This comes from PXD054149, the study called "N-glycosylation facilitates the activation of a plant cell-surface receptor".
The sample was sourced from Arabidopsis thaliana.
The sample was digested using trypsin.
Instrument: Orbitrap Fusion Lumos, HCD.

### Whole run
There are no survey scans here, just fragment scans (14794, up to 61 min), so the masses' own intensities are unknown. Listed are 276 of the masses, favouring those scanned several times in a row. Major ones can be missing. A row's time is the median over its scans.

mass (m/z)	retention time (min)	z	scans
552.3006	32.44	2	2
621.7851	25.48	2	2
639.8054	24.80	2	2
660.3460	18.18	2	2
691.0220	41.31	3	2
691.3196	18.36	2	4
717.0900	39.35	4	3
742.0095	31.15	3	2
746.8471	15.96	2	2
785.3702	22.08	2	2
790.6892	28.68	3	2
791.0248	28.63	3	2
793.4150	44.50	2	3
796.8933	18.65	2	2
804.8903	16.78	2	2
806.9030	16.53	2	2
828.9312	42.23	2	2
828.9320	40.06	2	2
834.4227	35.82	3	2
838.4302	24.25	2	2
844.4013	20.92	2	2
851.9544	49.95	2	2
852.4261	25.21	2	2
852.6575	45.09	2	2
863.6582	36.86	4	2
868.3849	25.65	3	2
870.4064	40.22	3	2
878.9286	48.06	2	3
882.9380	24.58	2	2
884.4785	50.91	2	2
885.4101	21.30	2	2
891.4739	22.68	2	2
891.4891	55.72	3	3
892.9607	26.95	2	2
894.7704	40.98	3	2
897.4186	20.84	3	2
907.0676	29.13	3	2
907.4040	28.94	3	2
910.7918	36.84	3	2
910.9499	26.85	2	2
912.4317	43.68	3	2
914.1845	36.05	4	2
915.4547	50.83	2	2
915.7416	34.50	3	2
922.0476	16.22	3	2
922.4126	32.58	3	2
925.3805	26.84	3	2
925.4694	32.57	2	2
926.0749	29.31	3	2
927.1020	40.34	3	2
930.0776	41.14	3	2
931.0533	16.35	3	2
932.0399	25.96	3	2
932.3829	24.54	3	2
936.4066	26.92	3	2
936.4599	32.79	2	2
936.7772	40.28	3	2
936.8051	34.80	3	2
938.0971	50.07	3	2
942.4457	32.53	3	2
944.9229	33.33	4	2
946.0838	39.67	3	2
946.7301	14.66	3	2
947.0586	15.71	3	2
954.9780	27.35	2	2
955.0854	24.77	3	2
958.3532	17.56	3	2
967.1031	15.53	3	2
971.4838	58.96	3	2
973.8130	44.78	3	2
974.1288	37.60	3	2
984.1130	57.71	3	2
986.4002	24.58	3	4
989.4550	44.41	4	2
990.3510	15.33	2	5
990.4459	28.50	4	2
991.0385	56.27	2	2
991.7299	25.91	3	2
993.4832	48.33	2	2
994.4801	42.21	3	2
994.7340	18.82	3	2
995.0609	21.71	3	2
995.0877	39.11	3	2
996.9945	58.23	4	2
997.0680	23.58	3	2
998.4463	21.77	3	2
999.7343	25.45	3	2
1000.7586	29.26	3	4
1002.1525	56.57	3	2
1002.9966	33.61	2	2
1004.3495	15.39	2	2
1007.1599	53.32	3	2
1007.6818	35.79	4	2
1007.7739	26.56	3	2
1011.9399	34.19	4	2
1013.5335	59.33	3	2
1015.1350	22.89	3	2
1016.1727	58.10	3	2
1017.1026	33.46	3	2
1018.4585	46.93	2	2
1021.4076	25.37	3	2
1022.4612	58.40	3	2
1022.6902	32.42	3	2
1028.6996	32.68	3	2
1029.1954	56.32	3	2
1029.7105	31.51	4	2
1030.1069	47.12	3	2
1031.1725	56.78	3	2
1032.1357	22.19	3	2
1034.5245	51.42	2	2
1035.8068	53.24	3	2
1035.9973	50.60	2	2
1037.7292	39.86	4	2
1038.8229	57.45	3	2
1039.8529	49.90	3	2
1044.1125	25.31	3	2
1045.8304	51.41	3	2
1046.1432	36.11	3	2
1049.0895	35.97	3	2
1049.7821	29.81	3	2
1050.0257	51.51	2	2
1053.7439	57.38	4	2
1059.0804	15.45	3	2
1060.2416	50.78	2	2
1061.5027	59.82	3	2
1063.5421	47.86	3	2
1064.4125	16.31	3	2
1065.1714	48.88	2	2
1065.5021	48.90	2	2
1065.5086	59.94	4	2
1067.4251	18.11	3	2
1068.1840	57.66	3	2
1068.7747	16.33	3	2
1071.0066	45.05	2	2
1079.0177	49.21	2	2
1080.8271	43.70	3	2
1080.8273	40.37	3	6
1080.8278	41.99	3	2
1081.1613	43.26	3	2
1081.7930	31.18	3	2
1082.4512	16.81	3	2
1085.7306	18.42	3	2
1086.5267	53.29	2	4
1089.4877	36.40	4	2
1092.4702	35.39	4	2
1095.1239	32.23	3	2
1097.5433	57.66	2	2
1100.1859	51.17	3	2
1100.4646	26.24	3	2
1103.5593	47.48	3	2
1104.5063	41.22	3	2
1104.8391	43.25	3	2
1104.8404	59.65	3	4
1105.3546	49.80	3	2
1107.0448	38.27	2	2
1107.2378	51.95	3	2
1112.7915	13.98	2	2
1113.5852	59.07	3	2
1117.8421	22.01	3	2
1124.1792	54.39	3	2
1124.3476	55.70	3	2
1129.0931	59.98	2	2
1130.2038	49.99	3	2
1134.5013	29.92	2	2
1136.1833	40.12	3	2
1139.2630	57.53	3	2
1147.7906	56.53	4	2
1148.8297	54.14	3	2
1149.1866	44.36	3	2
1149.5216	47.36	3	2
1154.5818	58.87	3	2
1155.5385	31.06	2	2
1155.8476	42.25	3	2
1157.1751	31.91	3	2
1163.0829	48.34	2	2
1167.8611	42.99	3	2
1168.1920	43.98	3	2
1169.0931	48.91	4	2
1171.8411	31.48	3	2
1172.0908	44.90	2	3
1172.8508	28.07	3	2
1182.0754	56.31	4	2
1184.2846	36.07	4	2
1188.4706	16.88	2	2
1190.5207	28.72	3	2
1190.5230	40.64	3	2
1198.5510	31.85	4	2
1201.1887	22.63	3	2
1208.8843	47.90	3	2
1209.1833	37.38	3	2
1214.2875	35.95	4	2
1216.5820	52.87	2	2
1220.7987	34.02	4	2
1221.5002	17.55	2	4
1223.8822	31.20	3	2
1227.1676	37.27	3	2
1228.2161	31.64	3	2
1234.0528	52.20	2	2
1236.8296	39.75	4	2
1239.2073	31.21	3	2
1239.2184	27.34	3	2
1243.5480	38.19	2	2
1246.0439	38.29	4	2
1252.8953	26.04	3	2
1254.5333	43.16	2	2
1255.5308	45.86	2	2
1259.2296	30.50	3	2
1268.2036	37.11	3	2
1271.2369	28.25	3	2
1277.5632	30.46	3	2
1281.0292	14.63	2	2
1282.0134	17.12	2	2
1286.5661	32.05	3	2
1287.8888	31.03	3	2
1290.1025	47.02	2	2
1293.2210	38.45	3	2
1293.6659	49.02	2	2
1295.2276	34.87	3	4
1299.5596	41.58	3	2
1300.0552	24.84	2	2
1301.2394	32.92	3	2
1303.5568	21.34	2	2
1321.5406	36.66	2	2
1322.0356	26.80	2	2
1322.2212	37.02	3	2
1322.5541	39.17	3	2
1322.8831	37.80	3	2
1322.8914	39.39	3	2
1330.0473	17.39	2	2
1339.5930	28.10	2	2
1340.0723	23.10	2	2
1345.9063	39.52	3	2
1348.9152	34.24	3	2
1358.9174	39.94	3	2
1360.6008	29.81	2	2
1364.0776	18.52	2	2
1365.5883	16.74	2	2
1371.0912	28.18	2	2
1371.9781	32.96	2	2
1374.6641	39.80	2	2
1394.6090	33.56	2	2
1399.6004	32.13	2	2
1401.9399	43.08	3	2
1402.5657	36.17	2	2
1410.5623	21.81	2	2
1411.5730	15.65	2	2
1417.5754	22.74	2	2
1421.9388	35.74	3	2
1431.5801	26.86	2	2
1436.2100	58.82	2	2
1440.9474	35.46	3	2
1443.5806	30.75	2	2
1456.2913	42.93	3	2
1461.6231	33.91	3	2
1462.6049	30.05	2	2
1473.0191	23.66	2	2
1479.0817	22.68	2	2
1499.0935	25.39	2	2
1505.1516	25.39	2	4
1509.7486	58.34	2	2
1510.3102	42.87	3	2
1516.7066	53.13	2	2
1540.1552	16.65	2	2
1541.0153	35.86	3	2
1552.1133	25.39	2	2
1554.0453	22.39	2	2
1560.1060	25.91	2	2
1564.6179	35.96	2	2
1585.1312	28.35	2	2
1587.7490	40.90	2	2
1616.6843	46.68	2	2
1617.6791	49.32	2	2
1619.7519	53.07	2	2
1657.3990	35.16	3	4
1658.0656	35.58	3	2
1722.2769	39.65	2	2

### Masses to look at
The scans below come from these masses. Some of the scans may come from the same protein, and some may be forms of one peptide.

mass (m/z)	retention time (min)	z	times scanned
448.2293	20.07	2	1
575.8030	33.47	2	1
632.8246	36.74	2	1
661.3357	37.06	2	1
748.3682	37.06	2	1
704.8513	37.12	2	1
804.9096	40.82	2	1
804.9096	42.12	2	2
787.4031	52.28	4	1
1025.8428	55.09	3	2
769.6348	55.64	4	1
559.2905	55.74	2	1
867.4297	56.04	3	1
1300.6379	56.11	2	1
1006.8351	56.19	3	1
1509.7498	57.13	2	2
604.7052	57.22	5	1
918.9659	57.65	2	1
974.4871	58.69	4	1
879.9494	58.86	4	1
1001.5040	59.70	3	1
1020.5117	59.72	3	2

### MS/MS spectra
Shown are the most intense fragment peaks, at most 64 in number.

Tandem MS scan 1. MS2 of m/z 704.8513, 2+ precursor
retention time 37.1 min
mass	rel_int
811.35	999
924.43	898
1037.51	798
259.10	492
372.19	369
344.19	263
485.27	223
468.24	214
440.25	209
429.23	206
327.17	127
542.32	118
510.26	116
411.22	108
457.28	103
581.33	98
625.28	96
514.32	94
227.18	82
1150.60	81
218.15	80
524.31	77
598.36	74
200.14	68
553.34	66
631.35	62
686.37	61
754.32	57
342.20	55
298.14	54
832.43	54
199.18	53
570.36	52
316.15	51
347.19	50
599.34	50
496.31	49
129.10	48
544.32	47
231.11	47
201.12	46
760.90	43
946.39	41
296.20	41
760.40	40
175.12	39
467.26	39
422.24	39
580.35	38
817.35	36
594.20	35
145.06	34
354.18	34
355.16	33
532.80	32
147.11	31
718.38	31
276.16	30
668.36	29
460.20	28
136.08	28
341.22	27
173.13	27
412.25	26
Putative peptide: SGNILLGEDYEAK 0.99
Matched peaks: 811.35 y7, 924.43 y8, 1037.51 y9, 259.10 b3, 372.19 b4, 344.19 a4, 485.27 b5, 468.24 b5-NH3, 510.26 y4, 457.28 a5, 581.33 b6-NH3, 625.28 y5, 227.18 IL internal, 1150.60 y10, 218.15 y2, 598.36 b6, 200.14 y2-H2O, 754.32 y6, 199.18 IL-CO internal, 570.36 a6, 347.19 y3, 129.10 y1-H2O, 231.11 a3, 201.12 y2-NH3, 467.26 b5-H2O, 580.35 b6-H2O, 145.06 b2, 354.18 b4-H2O, 355.16 b4-NH3, 147.11 y1, 136.08 immonium Y, 341.22 NIL internal

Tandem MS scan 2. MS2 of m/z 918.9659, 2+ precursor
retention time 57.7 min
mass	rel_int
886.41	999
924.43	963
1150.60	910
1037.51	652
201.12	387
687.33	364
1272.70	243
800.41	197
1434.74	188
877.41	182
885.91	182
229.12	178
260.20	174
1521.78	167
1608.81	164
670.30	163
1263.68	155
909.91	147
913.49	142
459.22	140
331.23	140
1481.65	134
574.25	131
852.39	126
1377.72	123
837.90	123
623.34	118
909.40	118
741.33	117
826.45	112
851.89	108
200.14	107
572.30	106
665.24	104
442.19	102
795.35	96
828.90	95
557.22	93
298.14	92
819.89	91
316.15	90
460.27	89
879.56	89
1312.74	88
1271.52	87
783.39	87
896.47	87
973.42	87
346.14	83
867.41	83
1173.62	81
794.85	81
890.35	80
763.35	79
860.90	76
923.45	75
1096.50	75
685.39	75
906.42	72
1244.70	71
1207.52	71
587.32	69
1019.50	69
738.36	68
Relative to scan 1, this peptide measures about 428.23 Da heavier. Shifted by that mass: that scan's b3 to 687.33 (b7 here), b4 to 800.41 (b8 here), b5 to 913.49 (b9 here).
Putative peptide: DISSGNILLGEDYEAKI 0.99
Matched peaks: 924.43 y8, 1150.60 y10, 1037.51 y9, 201.12 a2, 687.33 b7, 800.41 b8, 1434.74 y13, 229.12 b2, 260.20 y2, 1521.78 y14, 1608.81 y15, 670.30 b7-NH3, 1263.68 y11, 913.49 b9, 331.23 y3, 574.25 b6, 1377.72 y12, 623.34 y5, 200.14 AK internal, 442.19 b5-H2O, 557.22 b6-NH3, 298.14 b3-H2O, 316.15 b3, 460.27 y4, 783.39 b8-NH3, 896.47 b9-NH3, 346.14 SSGN internal, 867.41 y7, 906.42 y8-H2O, 1019.50 y9-H2O, 738.36 y6

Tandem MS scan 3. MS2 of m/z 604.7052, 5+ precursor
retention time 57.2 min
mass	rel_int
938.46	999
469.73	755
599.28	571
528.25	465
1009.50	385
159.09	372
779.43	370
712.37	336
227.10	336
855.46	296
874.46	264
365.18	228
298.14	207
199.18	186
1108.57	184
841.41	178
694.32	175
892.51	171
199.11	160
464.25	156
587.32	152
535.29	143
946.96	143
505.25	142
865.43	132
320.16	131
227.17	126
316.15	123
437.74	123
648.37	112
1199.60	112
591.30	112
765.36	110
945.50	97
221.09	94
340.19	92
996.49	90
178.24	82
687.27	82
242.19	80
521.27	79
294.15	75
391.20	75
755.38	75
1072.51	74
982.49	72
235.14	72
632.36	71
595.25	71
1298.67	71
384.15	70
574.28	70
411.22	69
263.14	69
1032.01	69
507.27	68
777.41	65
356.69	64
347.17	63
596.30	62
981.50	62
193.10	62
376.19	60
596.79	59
Putative peptide: LLKPDSSNWSAVAGTYGYVAPELAYAM(+15.99)K at M+1 0.99
Matched peaks: 938.46 y8, 469.73 y8++, 599.28 y5, 528.25 y4, 1009.50 y9, 159.09 immonium W, 712.37 y6, 227.10 PE internal, 855.46 b8, 874.46 y8-CH4SO, 365.18 y3, 298.14 APE internal, 199.18 a2, 1108.57 y10, 841.41 y7, 199.11 PE-CO internal, 464.25 y4-CH4SO, 535.29 y5-CH4SO, 946.96 b18-H2O++, 505.25 y9++, 865.43 b17-H2O++, 320.16 GYV internal, 227.17 b2, 437.74 y8-CH4SO++, 648.37 y6-CH4SO, 1199.60 b11, 591.30 b11-H2O++, 945.50 y9-CH4SO, 221.09 YG internal, 340.19 PEL internal, 996.49 b19-H2O++, 687.27 PDSSNW internal, 242.19 LK internal, 521.27 b9++, 294.15 y2, 391.20 GYVA internal, 755.38 b15-H2O++, 235.14 YV-CO internal, 1298.67 b12, 384.15 YGY internal, 574.28 PELAY internal, 411.22 APEL internal, 263.14 YV internal, 1032.01 b20-H2O++, 777.41 y7-CH4SO, 356.69 y6++, 193.10 YG-CO internal

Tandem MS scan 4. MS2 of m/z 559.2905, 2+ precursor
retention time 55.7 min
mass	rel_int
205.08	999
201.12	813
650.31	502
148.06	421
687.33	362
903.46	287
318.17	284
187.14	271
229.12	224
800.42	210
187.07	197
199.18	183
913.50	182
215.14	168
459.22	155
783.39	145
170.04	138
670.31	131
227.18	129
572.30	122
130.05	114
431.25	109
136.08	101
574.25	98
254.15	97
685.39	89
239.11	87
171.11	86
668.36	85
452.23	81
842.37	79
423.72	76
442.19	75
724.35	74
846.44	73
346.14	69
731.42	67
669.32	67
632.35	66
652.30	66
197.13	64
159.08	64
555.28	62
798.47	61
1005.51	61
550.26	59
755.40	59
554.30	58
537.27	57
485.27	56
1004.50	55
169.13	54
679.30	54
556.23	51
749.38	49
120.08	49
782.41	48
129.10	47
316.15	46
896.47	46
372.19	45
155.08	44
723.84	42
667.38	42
Against scan 2, the neutral mass is about 719.35 Da lighter. Recurring here: that scan's b2, b3, b6, b7, b8 and b9. Moved by the same mass: that scan's y7 to 148.06 (y1 here), y8 to 205.08 (y2 here), y9 to 318.17 (y3 here), y10 to 431.25 (y4 here).
Putative peptide: DISSGNILLGE 0.99
Matched peaks: 205.08 y2, 201.12 a2, 148.06 y1, 687.33 b7, 318.17 y3, 229.12 b2, 800.42 b8, 187.07 y2-H2O, 199.18 IL-CO internal, 913.50 b9, 783.39 b8-NH3, 670.31 b7-NH3, 227.18 IL internal, 130.05 y1-H2O, 431.25 y4, 574.25 b6, 171.11 LG internal, 442.19 b5-H2O, 346.14 SSGN internal, 669.32 b7-H2O, 556.23 b6-H2O, 782.41 b8-H2O, 316.15 b3, 896.47 b9-NH3, 372.19 SGNI internal

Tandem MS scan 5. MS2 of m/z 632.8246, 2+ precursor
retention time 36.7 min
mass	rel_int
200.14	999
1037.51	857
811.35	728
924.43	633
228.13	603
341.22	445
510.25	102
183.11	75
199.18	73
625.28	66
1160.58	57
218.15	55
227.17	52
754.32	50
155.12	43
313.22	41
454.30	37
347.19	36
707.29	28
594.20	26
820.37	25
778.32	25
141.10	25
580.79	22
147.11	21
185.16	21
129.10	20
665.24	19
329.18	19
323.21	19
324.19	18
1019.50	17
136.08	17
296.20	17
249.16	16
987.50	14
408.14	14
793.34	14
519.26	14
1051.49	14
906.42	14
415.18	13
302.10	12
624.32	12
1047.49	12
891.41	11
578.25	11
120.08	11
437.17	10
Relative to scan 1, this peptide measures about 144.05 Da lighter. Recurring here: scan 1's y2, y3, y4, y5, y6, y7, y8 and y9. Moved by the same mass: that scan's b4 to 228.13 (b2 here), b5 to 341.22 (b3 here), b6 to 454.30 (b4 here).
Putative peptide: NILLGEDYEAK 0.99
Matched peaks: 200.14 a2, 1037.51 y9, 811.35 y7, 924.43 y8, 228.13 b2, 341.22 b3, 510.25 y4, 199.18 IL-CO internal, 625.28 y5, 218.15 y2, 227.17 IL internal, 754.32 y6, 313.22 a3, 454.30 b4, 347.19 y3, 147.11 y1, 129.10 y1-H2O, 329.18 y3-H2O, 323.21 b3-H2O, 324.19 b3-NH3, 1019.50 y9-H2O, 136.08 immonium Y, 408.14 EDY internal, 793.34 y7-H2O, 519.26 y9++, 906.42 y8-H2O, 415.18 LGED internal, 302.10 GED internal, 624.32 p-NH3++, 1047.49 b9

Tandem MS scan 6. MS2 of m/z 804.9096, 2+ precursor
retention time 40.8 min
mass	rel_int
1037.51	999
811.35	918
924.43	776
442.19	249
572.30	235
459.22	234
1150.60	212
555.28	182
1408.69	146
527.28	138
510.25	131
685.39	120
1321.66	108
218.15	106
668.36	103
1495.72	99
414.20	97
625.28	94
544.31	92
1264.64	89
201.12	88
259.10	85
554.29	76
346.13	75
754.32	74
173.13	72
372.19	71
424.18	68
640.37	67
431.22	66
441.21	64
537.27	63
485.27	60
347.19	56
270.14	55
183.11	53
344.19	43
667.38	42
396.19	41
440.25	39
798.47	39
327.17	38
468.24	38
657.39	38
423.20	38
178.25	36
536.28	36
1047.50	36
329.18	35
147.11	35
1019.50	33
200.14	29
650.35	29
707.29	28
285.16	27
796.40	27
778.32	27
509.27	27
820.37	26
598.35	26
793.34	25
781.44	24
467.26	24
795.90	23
Compared with scan 1, the neutral mass is about 200.12 Da heavier. Shared peaks include scan 1's y3, y4, y5, y6, y7, y8, y9 and y10. Shifted by that mass: that scan's b3 to 459.22 (b5 here), b4 to 572.30 (b6 here), b5 to 685.39 (b7 here), b6 to 798.47 (b8 here).
Putative peptide: ISSGNILLGEDYEAK 0.99
Matched peaks: 1037.51 y9, 811.35 y7, 924.43 y8, 442.19 b5-NH3, 572.30 b6, 459.22 b5, 1150.60 y10, 555.28 b6-NH3, 1408.69 y13, 510.25 y4, 685.39 b7, 1321.66 y12, 218.15 y2, 668.36 b7-NH3, 1495.72 y14, 625.28 y5, 544.31 a6, 1264.64 y11, 201.12 b2, 259.10 SGN internal, 554.29 b6-H2O, 346.13 SSGN internal, 754.32 y6, 173.13 a2, 372.19 SGNI internal, 431.22 a5, 441.21 b5-H2O, 347.19 y3, 270.14 b3-H2O, 183.11 b2-H2O, 667.38 b7-H2O, 798.47 b8, 327.17 b4-H2O, 657.39 a7, 329.18 y3-H2O, 147.11 y1, 1019.50 y9-H2O, 200.14 y2-H2O, 285.16 GNI internal, 796.40 p-NH3++, 793.34 y7-H2O, 781.44 b8-NH3, 795.90 p-H2O++

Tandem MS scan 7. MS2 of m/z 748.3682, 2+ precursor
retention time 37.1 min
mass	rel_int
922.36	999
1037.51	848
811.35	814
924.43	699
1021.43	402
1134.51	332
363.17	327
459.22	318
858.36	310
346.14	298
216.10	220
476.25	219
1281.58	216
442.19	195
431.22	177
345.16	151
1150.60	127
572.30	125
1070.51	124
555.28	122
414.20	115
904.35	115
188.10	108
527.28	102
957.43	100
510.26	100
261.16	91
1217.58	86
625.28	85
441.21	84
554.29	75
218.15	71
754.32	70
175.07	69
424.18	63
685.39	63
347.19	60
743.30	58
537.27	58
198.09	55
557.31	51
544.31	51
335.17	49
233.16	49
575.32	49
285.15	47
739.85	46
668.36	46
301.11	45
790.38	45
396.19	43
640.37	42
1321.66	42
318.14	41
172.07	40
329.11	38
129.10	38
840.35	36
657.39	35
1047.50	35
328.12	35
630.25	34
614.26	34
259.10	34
Compared with scan 1, the neutral mass is about 87.03 Da heavier. Shared peaks include that scan's y3, y4, y5, y6, y7, y8, y9 and y10. Shifted by that mass: scan 1's b3 to 346.14 (b4 here), b4 to 459.22 (b5 here), b5 to 572.30 (b6 here), b6 to 685.39 (b7 here).
Putative peptide: SSGNILLGEDYEAK 0.99
Matched peaks: 1037.51 y9, 811.35 y7, 924.43 y8, 459.22 b5, 346.14 b4, 442.19 b5-NH3, 431.22 a5, 1150.60 y10, 572.30 b6, 555.28 b6-NH3, 510.26 y4, 625.28 y5, 441.21 b5-H2O, 554.29 b6-H2O, 218.15 y2, 754.32 y6, 175.07 b2, 685.39 b7, 347.19 y3, 544.31 a6, 285.15 GNI internal, 739.85 p-NH3++, 668.36 b7-NH3, 1321.66 y12, 318.14 a4, 172.07 GN internal, 329.11 b4-NH3, 129.10 y1-H2O, 657.39 a7, 328.12 b4-H2O, 259.10 SGN internal

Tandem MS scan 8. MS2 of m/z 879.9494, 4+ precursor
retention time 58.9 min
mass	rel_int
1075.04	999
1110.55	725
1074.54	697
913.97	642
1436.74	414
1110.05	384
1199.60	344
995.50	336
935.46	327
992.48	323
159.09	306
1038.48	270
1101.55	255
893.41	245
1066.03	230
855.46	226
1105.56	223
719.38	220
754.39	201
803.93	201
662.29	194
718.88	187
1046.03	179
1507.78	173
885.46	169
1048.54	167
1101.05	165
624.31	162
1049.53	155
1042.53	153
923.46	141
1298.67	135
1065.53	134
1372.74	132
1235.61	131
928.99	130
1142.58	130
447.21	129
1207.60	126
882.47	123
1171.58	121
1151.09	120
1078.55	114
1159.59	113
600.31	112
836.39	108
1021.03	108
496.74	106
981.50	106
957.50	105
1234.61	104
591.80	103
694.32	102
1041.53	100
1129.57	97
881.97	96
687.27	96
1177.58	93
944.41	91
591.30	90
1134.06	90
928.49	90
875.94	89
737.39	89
Putative peptide: LLKPDSSNWSAVAGTYGYVAPELAYAM(+57.02)KVTEK 0.10 or LLKPDSSNWSAVAGTYGYVAPELAYAMK(+57.02)VTEK 0.10 or LLKPDSSNWSAVAGTYGYVAPELAYAMKVTE(+57.02)K 0.10 or LLKPDSSNWSAVAGTYGYVAPE(+57.02)LAYAMKVTEK 0.05 or other 0.65
These differ only in where the modification sits.
Matched peaks (first sequence): 1075.04 y19++ iso1, 1110.55 b10-H2O, 1074.54 y19++, 913.97 y16++, 1436.74 y12, 1110.05 y20++, 1199.60 b11, 995.50 y17++, 159.09 immonium W, 1101.55 y20-NH3++, 1066.03 y19-NH3++, 855.46 b8, 719.38 y12++ iso1, 754.39 y13++, 803.93 y14++, 718.88 y12++, 1046.03 y18++, 1507.78 y13, 885.46 y15++, 1101.05 y20-H2O++, 1298.67 b12, 1065.53 y19-H2O++, 1159.59 y21++, 600.31 b11++, 591.80 b11-H2O++ iso1, 1041.53 b9, 687.27 PDSSNW internal, 591.30 b11-H2O++

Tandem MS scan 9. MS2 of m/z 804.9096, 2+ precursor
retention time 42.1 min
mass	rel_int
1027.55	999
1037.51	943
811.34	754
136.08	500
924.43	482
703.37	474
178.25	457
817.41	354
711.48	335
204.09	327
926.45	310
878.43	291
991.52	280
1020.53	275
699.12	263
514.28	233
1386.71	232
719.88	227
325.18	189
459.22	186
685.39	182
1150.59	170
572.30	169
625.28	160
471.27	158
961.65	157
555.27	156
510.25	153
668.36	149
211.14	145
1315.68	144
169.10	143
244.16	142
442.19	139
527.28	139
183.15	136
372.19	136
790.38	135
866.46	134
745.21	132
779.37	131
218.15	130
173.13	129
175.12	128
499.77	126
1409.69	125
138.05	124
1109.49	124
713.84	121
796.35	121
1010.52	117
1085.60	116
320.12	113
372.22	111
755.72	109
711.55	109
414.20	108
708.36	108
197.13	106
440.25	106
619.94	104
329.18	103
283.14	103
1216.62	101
The same precursor as scan 6. The peaks in common include scan 6's b7, y2, y4, y5, y7, y8, y9 and y10.
Putative peptide: ISSGNILLGEDYEAK 0.99
Matched peaks: 1037.51 y9, 811.34 y7, 136.08 immonium Y, 924.43 y8, 459.22 b5, 685.39 b7, 1150.59 y10, 572.30 b6, 625.28 y5, 555.27 b6-NH3, 510.25 y4, 668.36 b7-NH3, 442.19 b5-NH3, 372.19 SGNI internal, 218.15 y2, 173.13 a2, 329.18 y3-H2O

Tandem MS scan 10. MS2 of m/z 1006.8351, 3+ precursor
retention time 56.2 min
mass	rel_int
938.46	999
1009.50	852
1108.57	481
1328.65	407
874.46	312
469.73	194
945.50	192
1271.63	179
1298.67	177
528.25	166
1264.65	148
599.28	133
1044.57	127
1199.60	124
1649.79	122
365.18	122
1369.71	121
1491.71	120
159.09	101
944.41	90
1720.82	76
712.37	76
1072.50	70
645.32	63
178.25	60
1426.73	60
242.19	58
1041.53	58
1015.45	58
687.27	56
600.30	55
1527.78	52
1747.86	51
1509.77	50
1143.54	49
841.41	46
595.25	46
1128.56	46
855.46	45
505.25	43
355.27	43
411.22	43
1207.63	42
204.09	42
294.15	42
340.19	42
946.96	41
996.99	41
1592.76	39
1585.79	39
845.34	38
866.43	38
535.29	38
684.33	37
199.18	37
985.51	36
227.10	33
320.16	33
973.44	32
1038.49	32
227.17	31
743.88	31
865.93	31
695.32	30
Putative peptide: LLKPDSSNWSAVAGTYGYVAPELAYAM(+15.99)K 0.99
Matched peaks: 938.46 y8, 1009.50 y9, 1108.57 y10, 1328.65 y12, 874.46 y8-CH4SO, 469.73 y8++, 945.50 y9-CH4SO, 1271.63 y11, 1298.67 b12, 528.25 y4, 1264.65 y12-CH4SO, 599.28 y5, 1044.57 y10-CH4SO, 1199.60 b11, 1649.79 y15, 365.18 y3, 1369.71 b13, 1491.71 y13, 159.09 immonium W, 1720.82 y16, 712.37 y6, 645.32 PELAYA internal, 1426.73 b14, 242.19 LK internal, 1041.53 b9, 687.27 PDSSNW internal, 1527.78 b15, 1747.86 b17, 1509.77 b15-H2O, 841.41 y7, 1128.56 b10, 855.46 b8, 505.25 y9++, 355.27 b3, 411.22 APEL internal, 1207.63 y11-CH4SO, 294.15 y2, 340.19 PEL internal, 946.96 b18-H2O++, 996.99 b19-NH3++, 1592.76 y14, 1585.79 y15-CH4SO, 535.29 y5-CH4SO, 199.18 a2, 985.51 p-CH4SO+++, 227.10 PE internal, 320.16 GYV internal, 227.17 b2

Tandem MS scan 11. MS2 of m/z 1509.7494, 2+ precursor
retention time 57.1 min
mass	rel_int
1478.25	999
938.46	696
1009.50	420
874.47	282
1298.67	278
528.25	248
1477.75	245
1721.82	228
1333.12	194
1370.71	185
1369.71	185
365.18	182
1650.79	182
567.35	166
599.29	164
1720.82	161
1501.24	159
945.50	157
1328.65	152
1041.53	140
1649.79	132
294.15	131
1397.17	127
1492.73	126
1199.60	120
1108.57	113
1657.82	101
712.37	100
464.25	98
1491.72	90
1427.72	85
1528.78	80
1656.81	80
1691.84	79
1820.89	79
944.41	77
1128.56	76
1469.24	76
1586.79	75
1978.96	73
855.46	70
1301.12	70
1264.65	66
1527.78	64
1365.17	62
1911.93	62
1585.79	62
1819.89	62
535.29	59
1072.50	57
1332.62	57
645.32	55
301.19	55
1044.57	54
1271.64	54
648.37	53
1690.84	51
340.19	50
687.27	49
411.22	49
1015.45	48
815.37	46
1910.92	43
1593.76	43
Same neutral mass as scan 10, in a different charge state. The peaks in common include that scan's y8, y9, y10, y11, y12, y13, y15 and y16.
Putative peptide: LLKPDSSNWSAVAGTYGYVAPELAYAM(+15.99)K 0.99
Matched peaks: 938.46 y8, 1009.50 y9, 874.47 y8-CH4SO, 1298.67 b12, 528.25 y4, 1477.75 p-CH4SO++, 1721.82 y16 iso1, 1370.71 b13 iso1, 1369.71 b13, 365.18 y3, 1650.79 y15 iso1, 567.35 b5, 599.29 y5, 1720.82 y16, 1501.24 p-NH3++, 945.50 y9-CH4SO, 1328.65 y12, 1041.53 b9, 1649.79 y15, 294.15 y2, 1492.73 y13 iso1, 1199.60 b11, 1108.57 y10, 1657.82 y16-CH4SO iso1, 712.37 y6, 464.25 y4-CH4SO, 1491.72 y13, 1427.72 y13-CH4SO, 1528.78 b15 iso1, 1656.81 y16-CH4SO, 1691.84 b16 iso1, 1820.89 y17 iso1, 1128.56 b10, 1586.79 y15-CH4SO iso1, 855.46 b8, 1264.65 y12-CH4SO, 1527.78 b15, 1911.93 b18 iso1, 1585.79 y15-CH4SO, 1819.89 y17, 535.29 y5-CH4SO, 1332.62 y25++, 645.32 PELAYA internal, 301.19 y3-CH4SO, 1044.57 y10-CH4SO, 1271.64 y11, 648.37 y6-CH4SO, 1690.84 b16, 340.19 PEL internal, 687.27 PDSSNW internal, 411.22 APEL internal, 1910.92 b18

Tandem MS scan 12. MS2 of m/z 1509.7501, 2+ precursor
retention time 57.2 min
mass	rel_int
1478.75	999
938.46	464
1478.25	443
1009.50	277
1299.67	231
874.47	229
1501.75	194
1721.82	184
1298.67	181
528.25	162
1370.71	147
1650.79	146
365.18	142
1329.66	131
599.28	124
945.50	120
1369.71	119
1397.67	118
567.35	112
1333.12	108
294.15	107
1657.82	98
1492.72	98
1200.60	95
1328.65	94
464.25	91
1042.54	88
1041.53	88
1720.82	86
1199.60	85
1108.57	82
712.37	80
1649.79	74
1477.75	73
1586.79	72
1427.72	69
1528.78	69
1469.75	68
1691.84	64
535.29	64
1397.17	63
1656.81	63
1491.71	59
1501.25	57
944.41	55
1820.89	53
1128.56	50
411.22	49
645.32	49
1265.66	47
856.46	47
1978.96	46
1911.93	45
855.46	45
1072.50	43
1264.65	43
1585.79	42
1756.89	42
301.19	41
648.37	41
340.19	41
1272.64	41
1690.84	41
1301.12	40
Same precursor as scan 11 and at about the same time. Shared peaks include that scan's y6, y8, y9, y10, y12, y13, y15 and y16.
Putative peptide: LLKPDSSNWSAVAGTYGYVAPELAYAM(+15.99)K 0.99
Matched peaks: 938.46 y8, 1009.50 y9, 1299.67 b12 iso1, 874.47 y8-CH4SO, 1501.75 p-NH3++ iso1, 1298.67 b12, 528.25 y4, 1370.71 b13 iso1, 1650.79 y15 iso1, 365.18 y3, 1329.66 y12 iso1, 599.28 y5, 945.50 y9-CH4SO, 1369.71 b13, 567.35 b5, 294.15 y2, 1657.82 y16-CH4SO iso1, 1492.72 y13 iso1, 1200.60 b11 iso1, 1328.65 y12, 464.25 y4-CH4SO, 1042.54 b9 iso1, 1041.53 b9, 1720.82 y16, 1199.60 b11, 1108.57 y10, 712.37 y6, 1649.79 y15, 1477.75 p-CH4SO++, 1586.79 y15-CH4SO iso1, 1427.72 y13-CH4SO, 1691.84 b16 iso1, 535.29 y5-CH4SO, 1656.81 y16-CH4SO, 1491.71 y13, 1501.25 p-NH3++, 1128.56 b10, 411.22 APEL internal, 645.32 PELAYA internal, 1265.66 y12-CH4SO iso1, 856.46 b8 iso1, 855.46 b8, 1264.65 y12-CH4SO, 1585.79 y15-CH4SO, 301.19 y3-CH4SO, 648.37 y6-CH4SO, 340.19 PEL internal, 1690.84 b16

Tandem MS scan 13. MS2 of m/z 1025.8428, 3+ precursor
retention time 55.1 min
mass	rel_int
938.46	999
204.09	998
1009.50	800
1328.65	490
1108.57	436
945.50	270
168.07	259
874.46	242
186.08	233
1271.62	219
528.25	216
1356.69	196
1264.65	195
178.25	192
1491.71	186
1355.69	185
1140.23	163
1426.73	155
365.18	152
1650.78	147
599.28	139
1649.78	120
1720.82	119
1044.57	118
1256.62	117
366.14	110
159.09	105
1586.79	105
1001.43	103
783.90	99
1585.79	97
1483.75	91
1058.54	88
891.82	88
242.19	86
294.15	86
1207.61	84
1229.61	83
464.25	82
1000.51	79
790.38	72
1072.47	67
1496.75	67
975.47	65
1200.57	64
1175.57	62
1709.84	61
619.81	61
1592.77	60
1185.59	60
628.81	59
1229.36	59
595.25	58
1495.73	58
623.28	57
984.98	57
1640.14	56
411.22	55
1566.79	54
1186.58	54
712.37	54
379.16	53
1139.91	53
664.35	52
Putative peptide: LLK(+57.02)PDSSNWSAVAGTYGYVAPELAYAM(+15.99)K 0.40 or LLKPD(+57.02)SSNWSAVAGTYGYVAPELAYAM(+15.99)K 0.25 or other 0.35
These differ only in where the modification sits.
Matched peaks (first sequence): 938.46 y8, 1009.50 y9, 1328.65 y12, 1108.57 y10, 945.50 y9-CH4SO, 874.46 y8-CH4SO, 1271.62 y11, 528.25 y4, 1356.69 b12 iso1, 1264.65 y12-CH4SO, 1491.71 y13, 1355.69 b12, 1426.73 b13, 365.18 y3, 1650.78 y15 iso1, 599.28 y5, 1649.78 y15, 1720.82 y16, 1044.57 y10-CH4SO, 1256.62 b11, 159.09 immonium W, 1586.79 y15-CH4SO iso1, 783.90 b15-H2O++, 1585.79 y15-CH4SO, 1483.75 b14, 294.15 y2, 464.25 y4-CH4SO, 975.47 b18-H2O++, 619.81 b11-H2O++, 1592.77 y14, 1185.59 b10, 628.81 b11++, 411.22 APEL internal, 1566.79 b15-H2O, 712.37 y6, 379.16 GTYG internal

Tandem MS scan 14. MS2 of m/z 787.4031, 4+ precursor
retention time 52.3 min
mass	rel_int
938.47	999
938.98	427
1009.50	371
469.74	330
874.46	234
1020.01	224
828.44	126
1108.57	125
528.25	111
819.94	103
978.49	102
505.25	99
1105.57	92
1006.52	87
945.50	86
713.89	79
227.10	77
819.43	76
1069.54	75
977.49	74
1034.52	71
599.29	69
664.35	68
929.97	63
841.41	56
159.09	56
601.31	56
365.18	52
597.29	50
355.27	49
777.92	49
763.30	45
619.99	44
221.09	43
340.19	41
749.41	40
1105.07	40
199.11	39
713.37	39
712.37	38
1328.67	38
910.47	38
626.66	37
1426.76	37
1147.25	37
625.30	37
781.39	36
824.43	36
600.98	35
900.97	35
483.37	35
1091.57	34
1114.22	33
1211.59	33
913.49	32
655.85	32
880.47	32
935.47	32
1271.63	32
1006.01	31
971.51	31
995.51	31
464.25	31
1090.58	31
Against scan 12, this peptide measures about 128.10 Da heavier. Shared peaks include that scan's y3, y4, y5, y6, y8, y9, y10 and y12. Moved by the same mass: scan 12's b12 to 1426.76 (b13 here).
Putative peptide: KLLKPDSSNWSAVAGTYGYVAPELAYAM(+15.99)K 0.99
Matched peaks: 938.47 y8, 1009.50 y9, 469.74 y8++, 874.46 y8-CH4SO, 1020.01 b19++, 828.44 b16++, 1108.57 y10, 528.25 y4, 819.94 b16-NH3++, 505.25 y9++, 1105.57 b21++ iso1, 945.50 y9-CH4SO, 713.89 b13++, 227.10 PE internal, 819.43 b16-H2O++, 1069.54 b20++, 599.29 y5, 664.35 b12++, 929.97 b18-NH3++, 841.41 y7, 159.09 immonium W, 365.18 y3, 355.27 b3, 777.92 b15++, 221.09 YG internal, 340.19 PEL internal, 749.41 b14++, 1105.07 b21++, 199.11 PE-CO internal, 713.37 b20+++, 712.37 y6, 1328.67 y12, 910.47 y17++, 1426.76 b13, 900.97 b17-H2O++, 483.37 b4, 1091.57 y10-H2O iso1, 655.85 b12-NH3++, 1271.63 y11, 464.25 y4-CH4SO, 1090.58 y10-H2O

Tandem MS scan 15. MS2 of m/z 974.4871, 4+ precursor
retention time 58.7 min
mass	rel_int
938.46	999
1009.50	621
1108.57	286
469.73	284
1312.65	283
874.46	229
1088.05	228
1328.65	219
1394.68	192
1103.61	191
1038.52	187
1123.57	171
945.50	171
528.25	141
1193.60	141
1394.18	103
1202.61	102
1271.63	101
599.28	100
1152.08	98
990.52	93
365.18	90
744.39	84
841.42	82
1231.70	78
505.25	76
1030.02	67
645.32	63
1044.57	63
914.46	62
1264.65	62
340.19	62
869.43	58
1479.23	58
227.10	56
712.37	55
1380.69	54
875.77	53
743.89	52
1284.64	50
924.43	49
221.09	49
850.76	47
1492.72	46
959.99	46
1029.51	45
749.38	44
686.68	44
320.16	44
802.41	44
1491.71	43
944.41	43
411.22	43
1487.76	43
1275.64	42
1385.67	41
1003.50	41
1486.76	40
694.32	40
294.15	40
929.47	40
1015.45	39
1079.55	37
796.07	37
Putative peptide: ISDFGTAK(+57.02)LLKPDSSNWSAVAGTYGYVAPELAYAM(+15.99)K 0.40 or ISD(+57.02)FGTAKLLKPDSSNWSAVAGTYGYVAPELAYAM(+15.99)K 0.25 or other 0.35
These differ only in where the modification sits.
Matched peaks (first sequence): 938.46 y8, 1009.50 y9, 1108.57 y10, 469.73 y8++, 1312.65 b25++, 874.46 y8-CH4SO, 1088.05 b20++, 1328.65 y12, 1394.68 b26++ iso1, 1103.61 b10, 1038.52 b19++, 1123.57 b21++, 945.50 y9-CH4SO, 528.25 y4, 1193.60 b23-H2O++, 1394.18 b26++, 1202.61 b23++, 1271.63 y11, 599.28 y5, 1152.08 b22++, 990.52 b9, 365.18 y3, 841.42 y7, 1231.70 b11, 505.25 y9++, 1030.02 b19-NH3++, 645.32 PELAYA internal, 1044.57 y10-CH4SO, 1264.65 y12-CH4SO, 340.19 PEL internal, 1479.23 b28++, 227.10 PE internal, 712.37 y6, 221.09 YG internal, 1492.72 y13 iso1, 1029.51 b19-H2O++, 749.38 b21+++, 320.16 GYV internal, 1491.71 y13, 411.22 APEL internal, 1275.64 b24-NH3++, 1385.67 b26-NH3++, 294.15 y2, 1079.55 b20-NH3++

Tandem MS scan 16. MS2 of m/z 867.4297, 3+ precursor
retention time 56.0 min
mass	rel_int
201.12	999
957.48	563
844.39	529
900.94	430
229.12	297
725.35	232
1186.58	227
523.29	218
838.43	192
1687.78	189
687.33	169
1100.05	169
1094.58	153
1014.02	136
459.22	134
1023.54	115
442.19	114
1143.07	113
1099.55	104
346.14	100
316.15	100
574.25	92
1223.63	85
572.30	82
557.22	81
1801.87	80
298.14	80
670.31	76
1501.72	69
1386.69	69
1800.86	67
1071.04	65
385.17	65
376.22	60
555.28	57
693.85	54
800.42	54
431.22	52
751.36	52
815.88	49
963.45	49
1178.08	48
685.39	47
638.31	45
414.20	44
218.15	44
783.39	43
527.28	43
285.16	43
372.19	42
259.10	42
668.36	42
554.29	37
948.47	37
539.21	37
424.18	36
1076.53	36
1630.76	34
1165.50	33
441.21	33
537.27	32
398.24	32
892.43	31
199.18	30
Against scan 2, the neutral mass is about 763.35 Da heavier. The peaks in common include scan 2's b2, b3, b6, b7 and b8. Moved by the same mass: scan 2's y2 to 1023.54 (y9 here), y3 to 1094.58 (y10 here), y4 to 1223.63 (y11 here), y5 to 1386.69 (y12 here), y6 to 1501.72 (y13 here).
Putative peptide: DISSGNILLGEDYEAK(+57.02)ISDFGTAK 0.90
Matched peaks: 201.12 a2, 957.48 y17++, 844.39 y15++, 900.94 y16++, 229.12 b2, 725.35 y7, 1186.58 y22++, 523.29 y5, 838.43 y8, 1687.78 y15, 687.33 b7, 1094.58 y10, 1014.02 y18++, 1023.54 y9, 442.19 b5-H2O, 1143.07 y21++, 346.14 SSGN internal, 316.15 b3, 574.25 b6, 1223.63 y11, 557.22 b6-NH3, 1801.87 y16 iso1, 298.14 b3-H2O, 670.31 b7-NH3, 1501.72 y13, 1386.69 y12, 1800.86 y16, 1071.04 y19++, 385.17 b4-H2O, 376.22 y4, 693.85 y12++, 800.42 b8, 751.36 y13++, 815.88 y14++, 1178.08 y22-NH3++, 638.31 y6, 218.15 y2, 783.39 b8-NH3, 285.16 GNI internal, 372.19 SGNI internal, 259.10 SGN internal, 948.47 y17-H2O++, 1630.76 y14, 398.24 GNIL internal, 892.43 y16-NH3++

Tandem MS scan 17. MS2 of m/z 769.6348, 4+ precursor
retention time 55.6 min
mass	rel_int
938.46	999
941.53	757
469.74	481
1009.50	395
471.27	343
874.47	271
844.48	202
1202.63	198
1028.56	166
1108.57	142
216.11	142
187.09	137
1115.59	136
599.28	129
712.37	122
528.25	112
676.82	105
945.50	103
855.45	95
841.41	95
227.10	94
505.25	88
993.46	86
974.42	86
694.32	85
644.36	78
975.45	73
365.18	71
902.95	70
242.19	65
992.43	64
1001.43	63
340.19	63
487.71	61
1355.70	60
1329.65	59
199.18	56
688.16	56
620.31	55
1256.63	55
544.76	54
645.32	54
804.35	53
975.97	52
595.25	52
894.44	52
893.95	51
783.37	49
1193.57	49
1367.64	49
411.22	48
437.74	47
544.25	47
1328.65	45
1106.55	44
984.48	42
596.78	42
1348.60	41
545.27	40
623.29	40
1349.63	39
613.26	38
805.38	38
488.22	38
Putative peptide: LLK(+57.02)PDSSNWSAVAGTYGYVAPELAYAM(+15.99)K 0.15 or LLKPD(+57.02)SSNWSAVAGTYGYVAPELAYAM(+15.99)K 0.10 or other 0.75
These differ only in where the modification sits.
Matched peaks (first sequence): 938.46 y8, 469.74 y8++, 1009.50 y9, 874.47 y8-CH4SO, 1108.57 y10, 599.28 y5, 712.37 y6, 528.25 y4, 945.50 y9-CH4SO, 841.41 y7, 227.10 PE internal, 505.25 y9++, 365.18 y3, 902.95 b17++, 340.19 PEL internal, 1355.70 b12, 1329.65 y12 iso1, 199.18 a2, 620.31 b11-NH3++, 1256.63 b11, 645.32 PELAYA internal, 975.97 b18-NH3++, 411.22 APEL internal, 437.74 y8-CH4SO++, 1328.65 y12, 984.48 b18++

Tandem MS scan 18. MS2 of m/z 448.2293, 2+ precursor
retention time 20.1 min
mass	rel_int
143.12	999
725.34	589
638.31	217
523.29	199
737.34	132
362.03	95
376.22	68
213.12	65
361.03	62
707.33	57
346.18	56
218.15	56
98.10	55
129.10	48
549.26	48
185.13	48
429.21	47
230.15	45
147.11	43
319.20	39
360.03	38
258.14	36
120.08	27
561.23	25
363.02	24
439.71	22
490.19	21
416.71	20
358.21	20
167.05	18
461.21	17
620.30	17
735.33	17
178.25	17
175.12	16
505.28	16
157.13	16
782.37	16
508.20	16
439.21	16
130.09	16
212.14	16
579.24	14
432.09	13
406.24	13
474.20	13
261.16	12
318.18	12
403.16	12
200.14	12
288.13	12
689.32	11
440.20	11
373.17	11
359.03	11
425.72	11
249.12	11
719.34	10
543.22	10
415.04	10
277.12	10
Putative peptide: unidentified

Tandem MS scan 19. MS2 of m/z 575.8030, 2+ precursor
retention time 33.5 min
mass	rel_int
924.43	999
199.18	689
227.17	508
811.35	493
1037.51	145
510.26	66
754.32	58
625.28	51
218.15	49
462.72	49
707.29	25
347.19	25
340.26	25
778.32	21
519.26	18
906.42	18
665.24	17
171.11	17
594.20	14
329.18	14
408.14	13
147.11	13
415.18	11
Compared with scan 5, the neutral mass is about 114.04 Da lighter. Shared peaks include that scan's y3, y4, y5, y6, y7, y8, y9 and y9++. Shifted by that mass: scan 5's b3 to 227.17 (b2 here), b4 to 340.26 (b3 here).
Putative peptide: ILLGEDYEAK 0.99
Matched peaks: 924.43 y8, 199.18 a2, 227.17 b2, 811.35 y7, 1037.51 y9, 510.26 y4, 754.32 y6, 625.28 y5, 218.15 y2, 462.72 y8++, 347.19 y3, 340.26 b3, 519.26 y9++, 906.42 y8-H2O, 171.11 LG internal, 329.18 y3-H2O, 408.14 EDY internal, 147.11 y1, 415.18 LGED internal

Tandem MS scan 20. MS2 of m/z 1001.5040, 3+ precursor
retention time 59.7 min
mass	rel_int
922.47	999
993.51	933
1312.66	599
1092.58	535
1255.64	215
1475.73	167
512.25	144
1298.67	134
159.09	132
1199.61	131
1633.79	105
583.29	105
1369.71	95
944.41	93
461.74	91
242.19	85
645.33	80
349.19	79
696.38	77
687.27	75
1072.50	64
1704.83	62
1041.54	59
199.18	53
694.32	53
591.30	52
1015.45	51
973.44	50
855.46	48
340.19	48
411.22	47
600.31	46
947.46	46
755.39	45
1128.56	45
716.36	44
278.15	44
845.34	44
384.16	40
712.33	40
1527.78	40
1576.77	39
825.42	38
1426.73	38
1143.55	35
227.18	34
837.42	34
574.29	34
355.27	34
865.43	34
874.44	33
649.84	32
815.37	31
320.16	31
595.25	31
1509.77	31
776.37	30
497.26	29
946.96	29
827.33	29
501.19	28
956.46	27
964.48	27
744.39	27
Compared with scan 10, this peptide measures about 15.99 Da lighter. Shared peaks include scan 10's b8, b9, b10, b11, b12, b13, b14 and b15. Moved by the same mass: that scan's y2 to 278.15, y3 to 349.19, y4 to 512.25, y5 to 583.29, y6 to 696.38.
Putative peptide: LLKPDSSNWSAVAGTYGYVAPELAYAMK 0.99
Matched peaks: 922.47 y8, 993.51 y9, 1312.66 y12, 1092.58 y10, 1255.64 y11, 1475.73 y13, 512.25 y4, 1298.67 b12, 159.09 immonium W, 1199.61 b11, 1633.79 y15, 583.29 y5, 1369.71 b13, 461.74 y8++, 242.19 LK internal, 645.33 PELAYA internal, 349.19 y3, 696.38 y6, 687.27 PDSSNW internal, 1704.83 y16, 1041.54 b9, 199.18 a2, 591.30 b11-H2O++, 855.46 b8, 340.19 PEL internal, 411.22 APEL internal, 600.31 b11++, 947.46 b18-H2O++ iso1, 755.39 b15-H2O++, 1128.56 b10, 278.15 y2, 384.16 YGY internal, 1527.78 b15, 1576.77 y14, 825.42 y7, 1426.73 b14, 227.18 b2, 574.29 PELAY internal, 355.27 b3, 865.43 b17-H2O++, 874.44 b17++, 649.84 b12++, 320.16 GYV internal, 1509.77 b15-H2O, 497.26 y9++, 946.96 b18-H2O++, 501.19 PDSSN internal

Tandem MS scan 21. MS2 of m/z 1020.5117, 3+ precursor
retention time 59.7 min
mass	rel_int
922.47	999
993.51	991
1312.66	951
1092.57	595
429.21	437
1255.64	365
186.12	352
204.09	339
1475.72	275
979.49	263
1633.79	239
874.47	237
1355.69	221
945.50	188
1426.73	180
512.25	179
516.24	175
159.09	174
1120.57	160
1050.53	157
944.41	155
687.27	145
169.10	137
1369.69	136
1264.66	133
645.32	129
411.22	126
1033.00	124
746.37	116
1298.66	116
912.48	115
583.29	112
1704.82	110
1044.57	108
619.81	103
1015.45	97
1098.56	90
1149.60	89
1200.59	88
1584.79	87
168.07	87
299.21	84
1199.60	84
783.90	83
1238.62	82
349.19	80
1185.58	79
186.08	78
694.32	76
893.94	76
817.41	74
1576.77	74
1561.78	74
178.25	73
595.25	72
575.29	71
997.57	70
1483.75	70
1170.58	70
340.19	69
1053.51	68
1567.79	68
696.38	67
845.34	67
Putative peptide: LLK(+57.02)PDSSNWSAVAGTYGYVAPELAYAMK 0.40 or LLKPD(+57.02)SSNWSAVAGTYGYVAPELAYAMK 0.25 or other 0.35
These differ only in where the modification sits.
Matched peaks (first sequence): 922.47 y8, 993.51 y9, 1312.66 y12, 1092.57 y10, 1255.64 y11, 1475.72 y13, 1633.79 y15, 1355.69 b12, 1426.73 b13, 512.25 y4, 159.09 immonium W, 687.27 PDSSNW internal, 169.10 AP internal, 645.32 PELAYA internal, 411.22 APEL internal, 912.48 b8, 583.29 y5, 1704.82 y16, 619.81 b11-H2O++, 1098.56 b9, 1584.79 b15, 299.21 LK(+57.02) internal, 783.90 b15-H2O++, 1238.62 b11-H2O, 349.19 y3, 1185.58 b10, 893.94 b17-H2O++, 1576.77 y14, 1483.75 b14, 340.19 PEL internal, 696.38 y6

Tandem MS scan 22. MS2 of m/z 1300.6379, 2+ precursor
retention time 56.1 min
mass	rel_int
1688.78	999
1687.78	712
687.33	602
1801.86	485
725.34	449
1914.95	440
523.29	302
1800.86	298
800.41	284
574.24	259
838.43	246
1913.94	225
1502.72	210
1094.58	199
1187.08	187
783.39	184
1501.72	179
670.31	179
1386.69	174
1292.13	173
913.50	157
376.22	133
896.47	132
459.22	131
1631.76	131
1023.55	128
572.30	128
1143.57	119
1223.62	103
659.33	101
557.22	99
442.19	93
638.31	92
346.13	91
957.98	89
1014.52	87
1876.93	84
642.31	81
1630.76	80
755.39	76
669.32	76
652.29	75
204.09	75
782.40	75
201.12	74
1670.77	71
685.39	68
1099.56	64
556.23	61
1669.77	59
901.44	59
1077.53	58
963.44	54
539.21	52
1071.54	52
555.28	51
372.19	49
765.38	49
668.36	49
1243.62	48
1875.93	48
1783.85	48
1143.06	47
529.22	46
Same neutral mass as scan 16, in a different charge state and at about the same time. Shared peaks include that scan's y10, y11, y12, y13, y14, y15, y16 and y21++.
Putative peptide: DISSGNILLGEDYEAK(+57.02)ISDFGTAK 0.90
Matched peaks: 1688.78 y15 iso1, 1687.78 y15, 687.33 b7, 1801.86 y16 iso1, 725.34 y7, 1914.95 y17 iso1, 523.29 y5, 1800.86 y16, 800.41 b8, 574.24 b6, 838.43 y8, 1913.94 y17, 1502.72 y13 iso1, 1094.58 y10, 783.39 b8-NH3, 1501.72 y13, 670.31 b7-NH3, 1386.69 y12, 1292.13 p-NH3++, 913.50 b9, 376.22 y4, 896.47 b9-NH3, 1631.76 y14 iso1, 1023.55 y9, 1143.57 y21++ iso1, 1223.62 y11, 659.33 a7, 557.22 b6-NH3, 442.19 b5-H2O, 638.31 y6, 346.13 SSGN internal, 1876.93 b17 iso1, 1630.76 y14, 669.32 b7-H2O, 782.40 b8-H2O, 201.12 a2, 1670.77 y15-H2O iso1, 1099.56 b11, 556.23 b6-H2O, 1669.77 y15-H2O, 372.19 SGNI internal, 1875.93 b17, 1143.06 y21++

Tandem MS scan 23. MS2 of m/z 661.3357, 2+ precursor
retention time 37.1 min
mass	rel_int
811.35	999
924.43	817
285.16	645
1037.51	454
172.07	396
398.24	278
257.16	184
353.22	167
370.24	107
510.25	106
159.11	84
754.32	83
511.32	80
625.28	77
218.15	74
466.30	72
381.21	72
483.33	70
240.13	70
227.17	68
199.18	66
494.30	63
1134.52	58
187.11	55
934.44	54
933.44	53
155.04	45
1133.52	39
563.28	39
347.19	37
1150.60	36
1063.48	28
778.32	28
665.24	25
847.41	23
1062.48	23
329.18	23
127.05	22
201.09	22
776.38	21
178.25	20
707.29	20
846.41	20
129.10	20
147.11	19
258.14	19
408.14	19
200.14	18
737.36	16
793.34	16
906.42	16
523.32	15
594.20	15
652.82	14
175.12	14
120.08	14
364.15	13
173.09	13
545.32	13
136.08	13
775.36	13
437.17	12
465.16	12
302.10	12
Compared with scan 5, the neutral mass is about 57.02 Da heavier. Shared peaks include that scan's y2, y3, y4, y5, y6, y7, y8 and y9. Shifted by that mass: that scan's b2 to 285.16 (b3 here), b3 to 398.24 (b4 here), b4 to 511.32 (b5 here).
Putative peptide: GNILLGEDYEAK 0.99
Matched peaks: 811.35 y7, 924.43 y8, 285.16 b3, 1037.51 y9, 172.07 b2, 398.24 b4, 257.16 a3, 370.24 a4, 510.25 y4, 754.32 y6, 511.32 b5, 625.28 y5, 218.15 y2, 381.21 b4-NH3, 483.33 a5, 227.17 IL internal, 199.18 IL-CO internal, 494.30 b5-NH3, 155.04 b2-NH3, 347.19 y3, 1150.60 y10, 329.18 y3-H2O, 201.09 EA internal, 129.10 y1-H2O, 147.11 y1, 408.14 EDY internal, 200.14 y2-H2O, 793.34 y7-H2O, 906.42 y8-H2O, 652.82 p-NH3++, 364.15 YEA internal, 173.09 EA-CO internal, 136.08 immonium Y, 465.16 GEDY internal, 302.10 GED internal

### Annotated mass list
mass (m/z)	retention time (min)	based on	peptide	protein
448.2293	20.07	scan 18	unknown	-
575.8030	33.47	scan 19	ILLGEDYEAK	MIK2
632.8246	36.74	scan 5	NILLGEDYEAK	MIK2
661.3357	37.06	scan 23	GNILLGEDYEAK	MIK2
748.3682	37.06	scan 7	SSGNILLGEDYEAK	MIK2
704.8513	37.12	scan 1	SGNILLGEDYEAK	MIK2
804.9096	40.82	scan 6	ISSGNILLGEDYEAK	MIK2
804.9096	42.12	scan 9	ISSGNILLGEDYEAK	MIK2
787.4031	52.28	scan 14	KLLKPDSSNWSAVAGTYGYVAPELAYAM(+15.99)K	MIK2
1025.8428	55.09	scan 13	LLK(+57.02)PDSSNWSAVAGTYGYVAPELAYAM(+15.99)K (only a guess)	MIK2, if the peptide is right
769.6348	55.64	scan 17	LLK(+57.02)PDSSNWSAVAGTYGYVAPELAYAM(+15.99)K (only a guess)	MIK2, if the peptide is right
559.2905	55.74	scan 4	DISSGNILLGE	MIK2
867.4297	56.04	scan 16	DISSGNILLGEDYEAK(+57.02)ISDFGTAK	MIK2
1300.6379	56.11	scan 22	DISSGNILLGEDYEAK(+57.02)ISDFGTAK	MIK2
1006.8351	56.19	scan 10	LLKPDSSNWSAVAGTYGYVAPELAYAM(+15.99)K	MIK2
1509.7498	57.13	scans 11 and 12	LLKPDSSNWSAVAGTYGYVAPELAYAM(+15.99)K	MIK2
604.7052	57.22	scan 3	LLKPDSSNWSAVAGTYGYVAPELAYAM(+15.99)K at M+1	MIK2
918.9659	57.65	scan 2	DISSGNILLGEDYEAKI	MIK2
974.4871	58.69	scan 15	ISDFGTAK(+57.02)LLKPDSSNWSAVAGTYGYVAPELAYAM(+15.99)K (only a guess)	MIK2, if the peptide is right
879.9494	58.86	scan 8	LLKPDSSNWSAVAGTYGYVAPELAYAM(+57.02)KVTEK (only a guess)	MIK2, if the peptide is right
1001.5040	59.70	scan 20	LLKPDSSNWSAVAGTYGYVAPELAYAMK	MIK2
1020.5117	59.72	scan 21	LLK(+57.02)PDSSNWSAVAGTYGYVAPELAYAMK (only a guess)	MIK2, if the peptide is right

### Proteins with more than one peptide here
- Scans 1, 2, 3, 4, 5, 6, 7, 9, 10, 11, 12, 14, 16, 19, 20, 22 and 23: 11 peptides of MDIS1-interacting receptor like kinase 2 (MIK2, Q8VZG8). These scans cover residues 905-956 of its 1045 residues. Scans 8, 13, 15, 17 and 21 may belong here too.